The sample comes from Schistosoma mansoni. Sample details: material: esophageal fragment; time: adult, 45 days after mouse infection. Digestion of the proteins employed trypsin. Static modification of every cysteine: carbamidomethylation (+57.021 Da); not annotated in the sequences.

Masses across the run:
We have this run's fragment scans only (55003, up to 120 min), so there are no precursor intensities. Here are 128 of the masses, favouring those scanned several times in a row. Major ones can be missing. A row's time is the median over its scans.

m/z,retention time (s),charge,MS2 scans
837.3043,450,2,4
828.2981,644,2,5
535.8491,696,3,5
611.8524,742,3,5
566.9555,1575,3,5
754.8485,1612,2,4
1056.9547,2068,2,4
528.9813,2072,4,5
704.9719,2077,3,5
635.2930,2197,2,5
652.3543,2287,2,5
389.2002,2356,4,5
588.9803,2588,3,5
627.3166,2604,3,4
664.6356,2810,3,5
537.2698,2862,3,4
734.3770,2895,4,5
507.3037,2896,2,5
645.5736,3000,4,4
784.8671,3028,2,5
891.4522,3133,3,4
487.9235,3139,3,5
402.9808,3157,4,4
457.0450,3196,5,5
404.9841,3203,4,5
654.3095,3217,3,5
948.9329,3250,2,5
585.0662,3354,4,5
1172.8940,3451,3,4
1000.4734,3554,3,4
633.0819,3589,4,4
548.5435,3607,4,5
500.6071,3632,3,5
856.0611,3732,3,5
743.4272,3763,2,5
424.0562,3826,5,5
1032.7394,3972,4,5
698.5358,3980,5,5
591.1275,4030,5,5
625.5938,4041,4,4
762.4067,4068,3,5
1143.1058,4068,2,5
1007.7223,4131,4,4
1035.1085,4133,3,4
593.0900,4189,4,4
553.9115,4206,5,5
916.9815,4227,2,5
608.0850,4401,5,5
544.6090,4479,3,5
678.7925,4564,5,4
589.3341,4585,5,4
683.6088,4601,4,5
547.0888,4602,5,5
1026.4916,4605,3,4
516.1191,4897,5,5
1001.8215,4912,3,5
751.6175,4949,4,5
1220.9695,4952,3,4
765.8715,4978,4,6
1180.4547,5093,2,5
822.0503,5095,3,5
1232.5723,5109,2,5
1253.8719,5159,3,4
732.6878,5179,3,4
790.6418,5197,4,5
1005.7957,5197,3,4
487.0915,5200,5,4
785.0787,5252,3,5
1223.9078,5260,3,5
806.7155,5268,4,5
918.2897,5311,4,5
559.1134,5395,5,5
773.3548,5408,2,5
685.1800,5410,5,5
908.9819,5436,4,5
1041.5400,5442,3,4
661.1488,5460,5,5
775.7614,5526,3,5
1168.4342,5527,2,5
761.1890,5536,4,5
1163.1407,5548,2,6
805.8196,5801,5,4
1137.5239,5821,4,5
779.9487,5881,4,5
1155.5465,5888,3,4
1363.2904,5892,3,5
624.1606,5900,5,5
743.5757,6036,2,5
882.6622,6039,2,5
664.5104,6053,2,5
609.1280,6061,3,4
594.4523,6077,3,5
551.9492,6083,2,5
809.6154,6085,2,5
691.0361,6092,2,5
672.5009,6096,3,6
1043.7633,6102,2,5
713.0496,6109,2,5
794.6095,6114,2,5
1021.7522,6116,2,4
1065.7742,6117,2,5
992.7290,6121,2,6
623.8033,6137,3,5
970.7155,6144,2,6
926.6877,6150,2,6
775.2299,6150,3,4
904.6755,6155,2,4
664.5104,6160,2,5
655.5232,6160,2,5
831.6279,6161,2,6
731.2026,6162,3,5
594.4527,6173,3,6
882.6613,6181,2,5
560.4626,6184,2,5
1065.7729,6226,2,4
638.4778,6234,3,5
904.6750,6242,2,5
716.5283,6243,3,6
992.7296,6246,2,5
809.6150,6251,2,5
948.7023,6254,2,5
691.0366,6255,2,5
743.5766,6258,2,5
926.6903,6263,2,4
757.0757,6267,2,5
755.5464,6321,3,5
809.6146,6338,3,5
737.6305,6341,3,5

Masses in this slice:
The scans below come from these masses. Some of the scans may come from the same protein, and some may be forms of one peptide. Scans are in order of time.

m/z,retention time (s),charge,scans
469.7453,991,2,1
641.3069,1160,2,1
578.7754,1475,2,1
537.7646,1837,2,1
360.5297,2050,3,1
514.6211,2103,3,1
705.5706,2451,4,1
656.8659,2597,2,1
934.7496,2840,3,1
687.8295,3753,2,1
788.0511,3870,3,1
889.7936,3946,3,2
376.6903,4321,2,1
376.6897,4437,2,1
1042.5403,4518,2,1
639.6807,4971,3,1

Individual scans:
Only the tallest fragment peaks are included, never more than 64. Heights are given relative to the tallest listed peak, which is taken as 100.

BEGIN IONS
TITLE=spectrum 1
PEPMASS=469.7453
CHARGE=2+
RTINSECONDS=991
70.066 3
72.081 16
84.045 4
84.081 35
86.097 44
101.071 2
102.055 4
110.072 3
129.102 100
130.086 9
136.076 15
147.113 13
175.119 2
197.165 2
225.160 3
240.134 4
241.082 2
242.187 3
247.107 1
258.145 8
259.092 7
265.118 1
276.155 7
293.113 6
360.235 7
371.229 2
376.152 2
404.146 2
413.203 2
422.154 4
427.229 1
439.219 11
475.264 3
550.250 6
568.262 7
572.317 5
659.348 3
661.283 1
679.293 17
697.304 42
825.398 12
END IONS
Leading candidate: LKEEYEK
Estimated probability: 0.90
Peak identities: {"y1 +K": 147.113, "y2 +E": 276.155, "y3 +Y": 439.219, "y4 +E": 568.262, "y5 +E": 697.304, "y6 +K": 825.398, "y6++": 413.203, "b2 +LK": 242.187, "b3 +E": 371.229, "y1-H2O": 129.102, "y1-NH3": 130.086, "y2-H2O": 258.145, "y4-H2O": 550.250, "y5-H2O": 679.293, "b2-NH3": 225.160, "int(EE-H2O)": 241.082, "int(EE)": 259.092, "int(EY-CO)": 265.118, "int(EY)": 293.113, "int(EEY-H2O)": 404.146, "int(EEY)": 422.154, "imm E-H2O": 84.045, "imm K-NH3": 84.081, "imm L/I": 86.097, "imm E": 102.055, "imm Y": 136.076}

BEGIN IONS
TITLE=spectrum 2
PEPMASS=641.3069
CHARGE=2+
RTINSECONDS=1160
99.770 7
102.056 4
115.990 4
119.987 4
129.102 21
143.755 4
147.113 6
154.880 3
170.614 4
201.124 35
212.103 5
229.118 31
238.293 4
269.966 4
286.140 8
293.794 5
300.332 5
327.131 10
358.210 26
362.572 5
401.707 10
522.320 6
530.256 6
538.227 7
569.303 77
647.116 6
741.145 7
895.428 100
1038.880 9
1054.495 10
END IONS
Leading candidate: VEGTPNDPNPNK
Estimated probability: 0.99
Peak identities: {"y1 +K": 147.113, "y3 +PN": 358.210, "y5 +PN": 569.303, "y8 +PND": 895.428, "b2 +VE": 229.118, "b3 +G": 286.140, "y1-H2O": 129.102, "a2": 201.124, "int(PN)": 212.103, "int(PND)": 327.131, "int(PNDPN)": 538.227, "imm E": 102.056}

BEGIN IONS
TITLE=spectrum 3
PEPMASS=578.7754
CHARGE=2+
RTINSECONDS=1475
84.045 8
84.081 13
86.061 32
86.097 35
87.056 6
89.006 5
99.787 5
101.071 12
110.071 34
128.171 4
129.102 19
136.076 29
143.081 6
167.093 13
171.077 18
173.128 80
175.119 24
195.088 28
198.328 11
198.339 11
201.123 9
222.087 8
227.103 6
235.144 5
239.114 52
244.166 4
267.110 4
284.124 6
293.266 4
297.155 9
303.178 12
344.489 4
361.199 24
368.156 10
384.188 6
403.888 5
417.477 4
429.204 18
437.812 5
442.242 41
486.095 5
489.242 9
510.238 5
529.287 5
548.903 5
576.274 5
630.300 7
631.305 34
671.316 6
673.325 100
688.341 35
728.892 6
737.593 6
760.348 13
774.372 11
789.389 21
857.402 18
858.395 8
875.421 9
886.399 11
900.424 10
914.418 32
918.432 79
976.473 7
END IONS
Leading candidate: THETPTEWR
Estimated probability: 0.99
Peak identities: {"y1 +R": 175.119, "y2 +W": 361.199, "y5 +PTE": 688.341, "y6 +T": 789.389, "y7 +E": 918.432, "b2 +TH": 239.114, "b3 +E": 368.156, "y5-NH3": 671.316, "y7-H2O": 900.424, "imm E-H2O": 84.045, "imm H": 110.071}

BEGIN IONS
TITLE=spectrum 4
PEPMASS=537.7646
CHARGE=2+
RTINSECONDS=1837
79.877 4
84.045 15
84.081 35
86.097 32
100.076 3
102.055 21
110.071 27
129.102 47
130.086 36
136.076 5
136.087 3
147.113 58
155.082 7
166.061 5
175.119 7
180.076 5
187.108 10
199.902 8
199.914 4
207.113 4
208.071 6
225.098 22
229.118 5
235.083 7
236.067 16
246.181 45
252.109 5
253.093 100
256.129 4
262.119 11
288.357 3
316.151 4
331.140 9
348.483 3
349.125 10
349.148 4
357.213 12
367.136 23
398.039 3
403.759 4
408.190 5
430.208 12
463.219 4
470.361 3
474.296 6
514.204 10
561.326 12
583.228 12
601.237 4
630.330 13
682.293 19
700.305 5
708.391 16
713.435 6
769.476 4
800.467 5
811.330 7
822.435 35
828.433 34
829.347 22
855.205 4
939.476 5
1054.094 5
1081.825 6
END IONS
Leading candidate: DHNFSVEVK
Estimated probability: 0.99
Peak identities: {"y1 +K": 147.113, "y2 +V": 246.181, "y4 +VE": 474.296, "y5 +S": 561.326, "y6 +F": 708.391, "y7 +N": 822.435, "b2 +DH": 253.093, "b3 +N": 367.136, "b4 +F": 514.204, "b5 +S": 601.237, "b6 +V": 700.305, "b7 +E": 829.347, "y1-H2O": 129.102, "y1-NH3": 130.086, "y3-H2O": 357.213, "b2-H2O": 235.083, "b3-H2O": 349.125, "b5-H2O": 583.228, "b6-H2O": 682.293, "b7-H2O": 811.330, "a2": 225.098, "int(SV)": 187.108, "int(VE)": 229.118, "int(HN)": 252.109, "int(NF)": 262.119, "int(SVE)": 316.151, "int(NFS-H2O)": 331.140, "int(NFS)": 349.148, "int(FSVE)": 463.219, "imm E-H2O": 84.045, "imm K-NH3": 84.081, "imm E": 102.055, "imm H": 110.071}

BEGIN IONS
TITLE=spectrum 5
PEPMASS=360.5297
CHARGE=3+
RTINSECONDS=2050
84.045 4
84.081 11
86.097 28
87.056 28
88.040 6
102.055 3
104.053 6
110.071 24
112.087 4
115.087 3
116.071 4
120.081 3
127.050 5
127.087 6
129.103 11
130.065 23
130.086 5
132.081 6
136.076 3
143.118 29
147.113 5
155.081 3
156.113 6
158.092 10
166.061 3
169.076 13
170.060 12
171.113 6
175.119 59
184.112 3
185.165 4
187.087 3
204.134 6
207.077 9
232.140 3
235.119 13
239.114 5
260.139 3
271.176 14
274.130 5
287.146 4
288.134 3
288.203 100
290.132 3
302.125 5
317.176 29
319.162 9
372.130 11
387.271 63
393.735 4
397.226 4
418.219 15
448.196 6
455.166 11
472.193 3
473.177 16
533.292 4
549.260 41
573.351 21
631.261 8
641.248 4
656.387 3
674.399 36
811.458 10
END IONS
Leading candidate: NGPHTWVLR
Estimated probability: 0.99
Peak identities: {"y1 +R": 175.119, "y2 +L": 288.203, "y3 +V": 387.271, "y4 +W": 573.351, "y5 +T": 674.399, "y6 +H": 811.458, "y1-NH3": 158.092, "y2-NH3": 271.176, "y5-H2O": 656.387, "y6-H2O++": 397.226, "a1": 87.056, "int(GP-CO)": 127.087, "int(GP)": 155.081, "int(PH)": 235.119, "int(HT)": 239.114, "int(TW-CO)": 260.139, "int(TW)": 288.134, "imm L/I": 86.097, "imm H": 110.071, "imm R-NH3": 112.087}

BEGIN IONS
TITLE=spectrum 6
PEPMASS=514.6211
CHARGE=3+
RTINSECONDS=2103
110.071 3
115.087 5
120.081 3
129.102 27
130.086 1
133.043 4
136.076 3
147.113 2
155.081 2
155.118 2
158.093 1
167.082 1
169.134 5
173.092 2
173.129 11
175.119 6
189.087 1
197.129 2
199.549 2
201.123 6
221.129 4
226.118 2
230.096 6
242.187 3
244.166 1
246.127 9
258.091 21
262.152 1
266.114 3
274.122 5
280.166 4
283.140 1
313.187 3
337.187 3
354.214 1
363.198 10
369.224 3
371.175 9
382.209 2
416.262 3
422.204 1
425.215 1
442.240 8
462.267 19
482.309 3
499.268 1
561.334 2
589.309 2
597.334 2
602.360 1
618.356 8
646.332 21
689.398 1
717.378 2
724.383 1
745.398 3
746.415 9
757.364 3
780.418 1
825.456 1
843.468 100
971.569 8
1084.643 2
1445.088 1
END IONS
Leading candidate: ISPCLKPGAGVVTSR
Estimated probability: 0.99
Peak identities: {"y1 +R": 175.119, "y2 +S": 262.152, "y3 +T": 363.198, "y4 +V": 462.267, "y5 +V": 561.334, "y6 +G": 618.356, "y7 +A": 689.398, "y8 +G": 746.415, "y9 +P": 843.468, "y10 +K": 971.569, "y11 +L": 1084.643, "b2 +IS": 201.123, "y1-NH3": 158.093, "y9-H2O": 825.456, "b3-H2O": 280.166, "a2": 173.129, "int(PG)": 155.081, "int(TS)": 189.087, "int(PGA)": 226.118, "int(PC-CO)": 230.096, "int(LK)": 242.187, "int(CL-CO)": 246.127, "int(PC)": 258.091, "int(CL)": 274.122, "int(PGAG)": 283.140, "int(KPGA)": 354.214, "int(PCL)": 371.175, "int(PGAGV)": 382.209, "int(PCLK)": 499.268, "imm C(cam)": 133.043}

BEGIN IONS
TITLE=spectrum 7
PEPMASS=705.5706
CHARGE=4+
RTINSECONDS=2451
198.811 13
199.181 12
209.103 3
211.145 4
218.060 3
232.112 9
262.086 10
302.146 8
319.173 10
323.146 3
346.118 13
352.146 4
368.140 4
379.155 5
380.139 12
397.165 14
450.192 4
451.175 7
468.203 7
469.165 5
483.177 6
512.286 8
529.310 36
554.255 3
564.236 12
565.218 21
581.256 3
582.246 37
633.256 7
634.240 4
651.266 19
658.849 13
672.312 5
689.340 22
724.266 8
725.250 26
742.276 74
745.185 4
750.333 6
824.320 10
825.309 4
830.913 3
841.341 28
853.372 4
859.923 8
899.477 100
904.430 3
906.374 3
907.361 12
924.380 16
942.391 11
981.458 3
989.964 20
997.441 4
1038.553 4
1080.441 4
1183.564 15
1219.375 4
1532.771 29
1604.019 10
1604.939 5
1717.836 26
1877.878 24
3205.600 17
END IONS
Leading candidate: QMHANCVTCGQTDNFRPICPIGSR
Estimated probability: 0.99
Peak identities: {"y3 +GSR": 319.173, "y5 +PI": 529.310, "y6 +C": 689.340, "y8 +PI": 899.477, "y11++ +NFR": 658.849, "y13 +TD": 1532.771, "y14++ +Q": 830.913, "y15 +G": 1717.836, "y16 +C": 1877.878, "y17++ +T": 989.964, "b3 +QMH": 397.165, "b4 +A": 468.203, "b5 +N": 582.246, "b6 +C": 742.276, "b7 +V": 841.341, "b8 +T": 942.391, "b22+++": 853.372, "y3-NH3": 302.146, "y5-NH3": 512.286, "y6-NH3": 672.312, "y9-NH3": 1038.553, "y17-NH3++": 981.458, "b3-H2O": 379.155, "b3-NH3": 380.139, "b4-H2O": 450.192, "b4-NH3": 451.175, "b5-H2O": 564.236, "b5-NH3": 565.218, "b6-H2O": 724.266, "b6-NH3": 725.250, "b7-NH3": 824.320, "b8-H2O": 924.380, "a2": 232.112, "int(HA)": 209.103, "int(PI)": 211.145, "int(CG)": 218.060, "int(TC)": 262.086, "int(HAN)": 323.146, "int(ANC)": 346.118, "int(HANC)": 483.177}

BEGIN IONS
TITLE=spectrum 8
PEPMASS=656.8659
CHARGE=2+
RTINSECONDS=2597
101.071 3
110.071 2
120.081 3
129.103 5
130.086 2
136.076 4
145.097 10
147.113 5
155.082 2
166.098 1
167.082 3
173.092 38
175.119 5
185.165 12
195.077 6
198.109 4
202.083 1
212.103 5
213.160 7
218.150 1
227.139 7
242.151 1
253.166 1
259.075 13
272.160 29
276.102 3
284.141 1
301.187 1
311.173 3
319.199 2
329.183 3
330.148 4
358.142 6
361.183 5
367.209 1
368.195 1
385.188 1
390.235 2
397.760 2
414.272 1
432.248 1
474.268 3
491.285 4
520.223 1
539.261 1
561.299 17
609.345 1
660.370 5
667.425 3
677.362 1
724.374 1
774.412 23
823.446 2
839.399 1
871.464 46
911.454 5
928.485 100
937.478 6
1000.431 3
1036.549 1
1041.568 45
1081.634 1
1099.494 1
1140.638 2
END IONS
Leading candidate: TAVIGPNVSIGER
Estimated probability: 0.99
Peak identities: {"y1 +R": 175.119, "y3 +GE": 361.183, "y4 +I": 474.268, "y5 +S": 561.299, "y6 +V": 660.370, "y7 +N": 774.412, "y8 +P": 871.464, "y9 +G": 928.485, "y10 +I": 1041.568, "y11 +V": 1140.638, "b2 +TA": 173.092, "b3 +V": 272.160, "y9-NH3": 911.454, "b2-H2O": 155.082, "a2": 145.097, "int(VI-CO)": 185.165, "int(PN)": 212.103, "int(VI)": 213.160, "int(PNV)": 311.173, "int(GPNV)": 368.195}

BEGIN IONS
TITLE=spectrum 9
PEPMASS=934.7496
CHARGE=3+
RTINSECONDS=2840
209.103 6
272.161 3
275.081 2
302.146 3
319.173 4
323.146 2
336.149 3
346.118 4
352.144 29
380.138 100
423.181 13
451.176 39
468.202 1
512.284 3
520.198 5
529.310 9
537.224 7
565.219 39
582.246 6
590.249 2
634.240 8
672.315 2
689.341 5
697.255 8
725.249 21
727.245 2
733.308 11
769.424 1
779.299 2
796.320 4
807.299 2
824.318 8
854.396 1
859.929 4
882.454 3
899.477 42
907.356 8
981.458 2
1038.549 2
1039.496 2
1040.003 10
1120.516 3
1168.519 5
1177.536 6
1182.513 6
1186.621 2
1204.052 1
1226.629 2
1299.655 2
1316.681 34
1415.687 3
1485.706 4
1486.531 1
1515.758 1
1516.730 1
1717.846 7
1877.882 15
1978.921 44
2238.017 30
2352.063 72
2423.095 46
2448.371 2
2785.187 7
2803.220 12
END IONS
Compared with scan 7, the neutral mass is about 17.03 Da lighter. Recurring here: scan 7's y3, y5, y6, y8, y15 and y16. Shifted by that mass: that scan's b3 to 380.138, b4 to 451.176, b5 to 565.219, b6 to 725.249, b7 to 824.318.
Leading candidate: (-17.03)-QMHANCVTCGQTDNFRPICPIGSR
Estimated probability: 0.99
Peak identities: {"y3 +GSR": 319.173, "y5 +PI": 529.310, "y6 +C": 689.341, "y8 +PI": 899.477, "y11 +NFR": 1316.681, "y15": 1717.846, "y16 +C": 1877.882, "y17 +T": 1978.921, "y18++ +V": 1039.496, "y19 +C": 2238.017, "y20 +N": 2352.063, "y21 +A": 2423.095, "b3 +(-17.03)-QMH": 380.138, "b4 +A": 451.176, "b5 +N": 565.219, "b6 +C": 725.249, "b7 +V": 824.318, "y3-NH3": 302.146, "y5-NH3": 512.284, "y6-NH3": 672.315, "y8-NH3": 882.454, "y9-NH3": 1038.549, "y11-NH3": 1299.655, "y17-NH3++": 981.458, "b8-H2O": 907.356, "a3": 352.144, "a4": 423.181, "a5": 537.224, "a6": 697.255, "a7": 796.320, "int(HA)": 209.103, "int(NC)": 275.081, "int(HAN)": 323.146, "int(ANC)": 346.118}

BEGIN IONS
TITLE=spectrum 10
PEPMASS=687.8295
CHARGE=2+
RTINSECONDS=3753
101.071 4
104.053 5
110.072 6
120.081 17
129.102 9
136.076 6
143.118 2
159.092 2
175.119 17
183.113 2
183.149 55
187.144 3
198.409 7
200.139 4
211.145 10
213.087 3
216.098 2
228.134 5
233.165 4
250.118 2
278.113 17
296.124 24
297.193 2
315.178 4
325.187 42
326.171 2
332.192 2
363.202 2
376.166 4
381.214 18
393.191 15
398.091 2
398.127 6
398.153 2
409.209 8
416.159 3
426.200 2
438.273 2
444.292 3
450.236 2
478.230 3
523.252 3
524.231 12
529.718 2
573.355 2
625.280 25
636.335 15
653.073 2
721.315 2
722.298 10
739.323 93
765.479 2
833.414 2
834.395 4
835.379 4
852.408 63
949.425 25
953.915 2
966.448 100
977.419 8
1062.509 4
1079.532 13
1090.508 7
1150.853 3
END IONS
Leading candidate: (-17.03)-QSPINLNTMSMR
Estimated probability: 0.99
Peak identities: {"y1 +R": 175.119, "y3 +SM": 393.191, "y4 +M": 524.231, "y5 +T": 625.280, "y6 +N": 739.323, "y7 +L": 852.408, "y8 +N": 966.448, "y9 +I": 1079.532, "b3 +(-17.03)-QSP": 296.124, "b4 +I": 409.209, "b5 +N": 523.252, "b6 +L": 636.335, "y3-NH3": 376.166, "y6-H2O": 721.315, "y6-NH3": 722.298, "y7-NH3": 835.379, "y8-NH3": 949.425, "y9-NH3": 1062.509, "b3-H2O": 278.113, "b8-H2O": 833.414, "b8-NH3": 834.395, "a4": 381.214, "int(PI-CO)": 183.149, "int(IN-CO)": 200.139, "int(PI)": 211.145, "int(NT)": 216.098, "int(IN)": 228.134, "int(PIN)": 325.187, "int(PINL)": 438.273, "imm Q": 101.071, "imm M": 104.053}

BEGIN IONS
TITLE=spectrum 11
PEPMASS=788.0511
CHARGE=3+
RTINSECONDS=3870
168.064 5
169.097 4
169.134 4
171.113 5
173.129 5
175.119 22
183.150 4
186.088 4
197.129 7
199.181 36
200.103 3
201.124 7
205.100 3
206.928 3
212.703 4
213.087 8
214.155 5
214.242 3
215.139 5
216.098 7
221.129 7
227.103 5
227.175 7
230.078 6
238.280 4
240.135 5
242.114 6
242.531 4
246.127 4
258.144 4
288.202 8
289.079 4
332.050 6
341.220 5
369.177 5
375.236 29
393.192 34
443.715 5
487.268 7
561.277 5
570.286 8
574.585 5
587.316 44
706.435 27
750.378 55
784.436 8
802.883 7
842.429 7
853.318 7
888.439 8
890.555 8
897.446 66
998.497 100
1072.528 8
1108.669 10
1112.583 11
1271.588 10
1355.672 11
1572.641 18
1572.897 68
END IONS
Leading candidate: ILADKGEDFTCITFYPDLSR isolated at M+1
Estimated probability: 0.90
Peak identities: {"y1 +R": 175.119, "y3 +LS": 375.236, "y5 +PD": 587.316, "y6 +Y": 750.378, "y7 +F": 897.446, "y8 +T": 998.497, "b2 +IL": 227.175, "b8": 842.429, "y5-NH3": 570.286, "b10-H2O": 1072.528, "a2": 199.181, "int(LS-CO)": 173.129, "int(IT-H2O)": 197.129, "int(LS)": 201.124, "int(PD)": 213.087, "int(IT)": 215.139}

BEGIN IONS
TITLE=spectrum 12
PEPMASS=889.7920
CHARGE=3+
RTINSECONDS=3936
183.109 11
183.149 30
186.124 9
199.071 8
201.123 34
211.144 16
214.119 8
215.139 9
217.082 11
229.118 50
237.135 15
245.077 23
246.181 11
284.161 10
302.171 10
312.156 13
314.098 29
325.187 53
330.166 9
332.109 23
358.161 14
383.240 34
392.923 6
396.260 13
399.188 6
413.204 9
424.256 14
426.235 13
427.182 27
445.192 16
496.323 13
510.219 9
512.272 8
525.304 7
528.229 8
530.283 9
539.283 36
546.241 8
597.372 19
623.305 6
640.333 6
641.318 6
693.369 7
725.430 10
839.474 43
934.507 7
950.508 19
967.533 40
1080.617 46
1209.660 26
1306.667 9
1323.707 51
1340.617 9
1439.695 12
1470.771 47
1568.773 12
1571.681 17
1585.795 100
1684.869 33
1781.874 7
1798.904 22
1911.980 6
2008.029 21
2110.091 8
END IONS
Leading candidate: LDESLTPINVDFNELQNQTLHVK
Estimated probability: 0.99
Peak identities: {"y2 +VK": 246.181, "y3 +H": 383.240, "y4 +L": 496.323, "y5 +T": 597.372, "y6 +Q": 725.430, "y7 +N": 839.474, "y8 +Q": 967.533, "y9 +L": 1080.617, "y10 +E": 1209.660, "y11 +N": 1323.707, "y12 +F": 1470.771, "y13 +D": 1585.795, "y14 +V": 1684.869, "y15 +N": 1798.904, "y16 +I": 1911.980, "y18 +TP": 2110.091, "b2 +LD": 229.118, "b3 +E": 358.161, "b4 +S": 445.192, "y8-NH3": 950.508, "y11-NH3": 1306.667, "y13-NH3": 1568.773, "y15-NH3": 1781.874, "b4-H2O": 427.182, "b6-H2O": 641.318, "a2": 201.123, "a3": 330.166, "int(PI-CO)": 183.149, "int(NV-CO)": 186.124, "int(ES-H2O)": 199.071, "int(PI)": 211.144, "int(NV)": 214.119, "int(LT)": 215.139, "int(ES)": 217.082, "int(HV)": 237.135, "int(DE)": 245.077, "int(SLT-H2O)": 284.161, "int(SLT)": 302.171, "int(DES-H2O)": 314.098, "int(PIN)": 325.187, "int(DES)": 332.109, "int(PINV)": 424.256, "int(TPIN)": 426.235, "int(PINVD)": 539.283}

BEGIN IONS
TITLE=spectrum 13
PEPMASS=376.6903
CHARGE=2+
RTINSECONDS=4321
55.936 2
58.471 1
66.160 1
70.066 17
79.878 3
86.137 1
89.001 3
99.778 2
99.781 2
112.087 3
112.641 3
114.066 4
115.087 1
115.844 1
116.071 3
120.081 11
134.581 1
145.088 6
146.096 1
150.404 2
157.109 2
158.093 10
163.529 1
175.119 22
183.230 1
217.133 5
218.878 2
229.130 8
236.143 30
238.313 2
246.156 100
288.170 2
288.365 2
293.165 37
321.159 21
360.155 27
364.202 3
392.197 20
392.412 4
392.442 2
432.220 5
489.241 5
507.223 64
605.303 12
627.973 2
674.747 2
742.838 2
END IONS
Leading candidate: YVGEGAR isolated at M+1
Estimated probability: 0.35
Runners-up: something else (confidence 0.65)
Peak identities: {"y1 +R": 175.119, "y2 +A": 246.156, "y4 +EG": 432.220, "y5 +G": 489.241, "y1-H2O": 157.109, "y1-NH3": 158.093, "y2-NH3": 229.130, "imm R-NH3": 112.087}

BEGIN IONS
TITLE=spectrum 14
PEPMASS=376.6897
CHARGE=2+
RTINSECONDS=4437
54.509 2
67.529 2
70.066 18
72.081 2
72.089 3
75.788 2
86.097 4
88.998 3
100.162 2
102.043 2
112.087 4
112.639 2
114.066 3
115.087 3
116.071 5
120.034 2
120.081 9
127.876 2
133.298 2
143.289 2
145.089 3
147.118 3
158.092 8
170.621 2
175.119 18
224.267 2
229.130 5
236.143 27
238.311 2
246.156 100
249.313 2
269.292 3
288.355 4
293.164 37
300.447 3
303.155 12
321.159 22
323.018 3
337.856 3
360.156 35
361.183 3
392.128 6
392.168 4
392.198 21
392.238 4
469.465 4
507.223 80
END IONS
Leading candidate: unknown

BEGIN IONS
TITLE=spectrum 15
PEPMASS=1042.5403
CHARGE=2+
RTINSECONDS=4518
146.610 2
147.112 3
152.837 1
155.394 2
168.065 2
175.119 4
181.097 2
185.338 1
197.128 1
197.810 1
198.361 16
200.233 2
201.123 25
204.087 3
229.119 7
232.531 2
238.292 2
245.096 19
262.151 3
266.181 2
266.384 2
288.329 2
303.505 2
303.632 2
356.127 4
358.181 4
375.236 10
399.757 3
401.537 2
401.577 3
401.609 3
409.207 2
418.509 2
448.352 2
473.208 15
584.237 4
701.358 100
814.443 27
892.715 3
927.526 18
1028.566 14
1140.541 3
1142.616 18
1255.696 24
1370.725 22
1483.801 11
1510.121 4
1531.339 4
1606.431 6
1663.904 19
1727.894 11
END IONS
Leading candidate: DIQPM(+15.99)LDLNTLLPNDLSR
Estimated probability: 0.99
Peak identities: {"y1 +R": 175.119, "y2 +S": 262.151, "y3 +L": 375.236, "y6 +PND": 701.358, "y7 +L": 814.443, "y8 +L": 927.526, "y9 +T": 1028.566, "y10 +N": 1142.616, "y11 +L": 1255.696, "y12 +D": 1370.725, "y13 +L": 1483.801, "y15 +PM(+15.99)": 1727.894, "b2 +DI": 229.119, "y15-CH4SO": 1663.904, "b5-NH3": 584.237, "a2": 201.123, "int(PM(+15.99))": 245.096, "int(PM(+15.99)L)": 358.181, "int(PM(+15.99)LD)": 473.208}

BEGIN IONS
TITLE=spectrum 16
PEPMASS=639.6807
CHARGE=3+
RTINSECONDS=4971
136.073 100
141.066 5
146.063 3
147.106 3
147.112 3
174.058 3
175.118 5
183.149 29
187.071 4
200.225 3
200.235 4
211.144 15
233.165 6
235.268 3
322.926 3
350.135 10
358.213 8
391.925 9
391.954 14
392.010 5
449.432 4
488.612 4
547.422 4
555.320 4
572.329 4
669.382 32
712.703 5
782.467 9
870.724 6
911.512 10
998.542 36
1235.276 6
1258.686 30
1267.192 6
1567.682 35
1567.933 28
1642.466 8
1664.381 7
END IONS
Leading candidate: ADYVPIFLSEIPHLFR
Estimated probability: 0.99
Peak identities: {"y1 +R": 175.118, "y4 +HLF": 572.329, "y5 +P": 669.382, "y6 +I": 782.467, "y7 +E": 911.512, "y8 +S": 998.542, "y10 +FL": 1258.686, "b2 +AD": 187.071, "b3 +Y": 350.135, "int(PI-CO)": 183.149, "int(PI)": 211.144, "int(PIF)": 358.213, "imm Y": 136.073}

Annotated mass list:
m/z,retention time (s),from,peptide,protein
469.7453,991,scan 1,LKEEYEK,-
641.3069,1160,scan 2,VEGTPNDPNPNK,Putative mannose-1-phosphate guanyltransferase (G4V8W3)
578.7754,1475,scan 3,THETPTEWR,XRN2-binding (XTBD) domain-containing protein (G4VEY1)
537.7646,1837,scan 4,DHNFSVEVK,carbonic anhydrase (G4VP62)
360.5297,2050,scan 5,NGPHTWVLR,carbonic anhydrase (G4VP62)
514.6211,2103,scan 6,ISPCLKPGAGVVTSR,Acetyl-CoA hydrolase (G4V5J1)
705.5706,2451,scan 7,QMHANCVTCGQTDNFRPICPIGSR,carbonic anhydrase (G4VP62)
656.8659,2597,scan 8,TAVIGPNVSIGER,Putative mannose-1-phosphate guanyltransferase (G4V8W3)
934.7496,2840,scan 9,(-17.03)-QMHANCVTCGQTDNFRPICPIGSR,carbonic anhydrase (G4VP62)
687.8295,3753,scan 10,(-17.03)-QSPINLNTMSMR,carbonic anhydrase (G4VP62)
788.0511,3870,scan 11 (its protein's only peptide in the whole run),ILADKGEDFTCITFYPDLSR isolated at M+1,DNA topoisomerase 2 (A0A3Q0KH18) (rests on one peptide)
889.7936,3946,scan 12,LDESLTPINVDFNELQNQTLHVK,carbonic anhydrase (G4VP62)
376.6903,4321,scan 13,YVGEGAR isolated at M+1 (only a guess),-
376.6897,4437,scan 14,unassigned,-
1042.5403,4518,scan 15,DIQPM(+15.99)LDLNTLLPNDLSR,carbonic anhydrase (G4VP62)
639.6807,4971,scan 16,ADYVPIFLSEIPHLFR,Acetyl-CoA hydrolase (G4V5J1)

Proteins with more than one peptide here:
- Scans 2 and 8: 2 peptides of Putative mannose-1-phosphate guanyltransferase (G4V8W3). These scans cover residues 338-350 and 393-404 of its 461 residues.
- Scans 4, 5, 7, 9, 10, 12 and 15: 6 peptides of carbonic anhydrase (G4VP62). These scans cover residues 9-17, 26-69, 171-188 and 226-249 of its 257 residues.
- Scans 6 and 16: 2 peptides of Acetyl-CoA hydrolase (G4V5J1). These scans cover residues 140-155 and 415-429 of its 483 residues.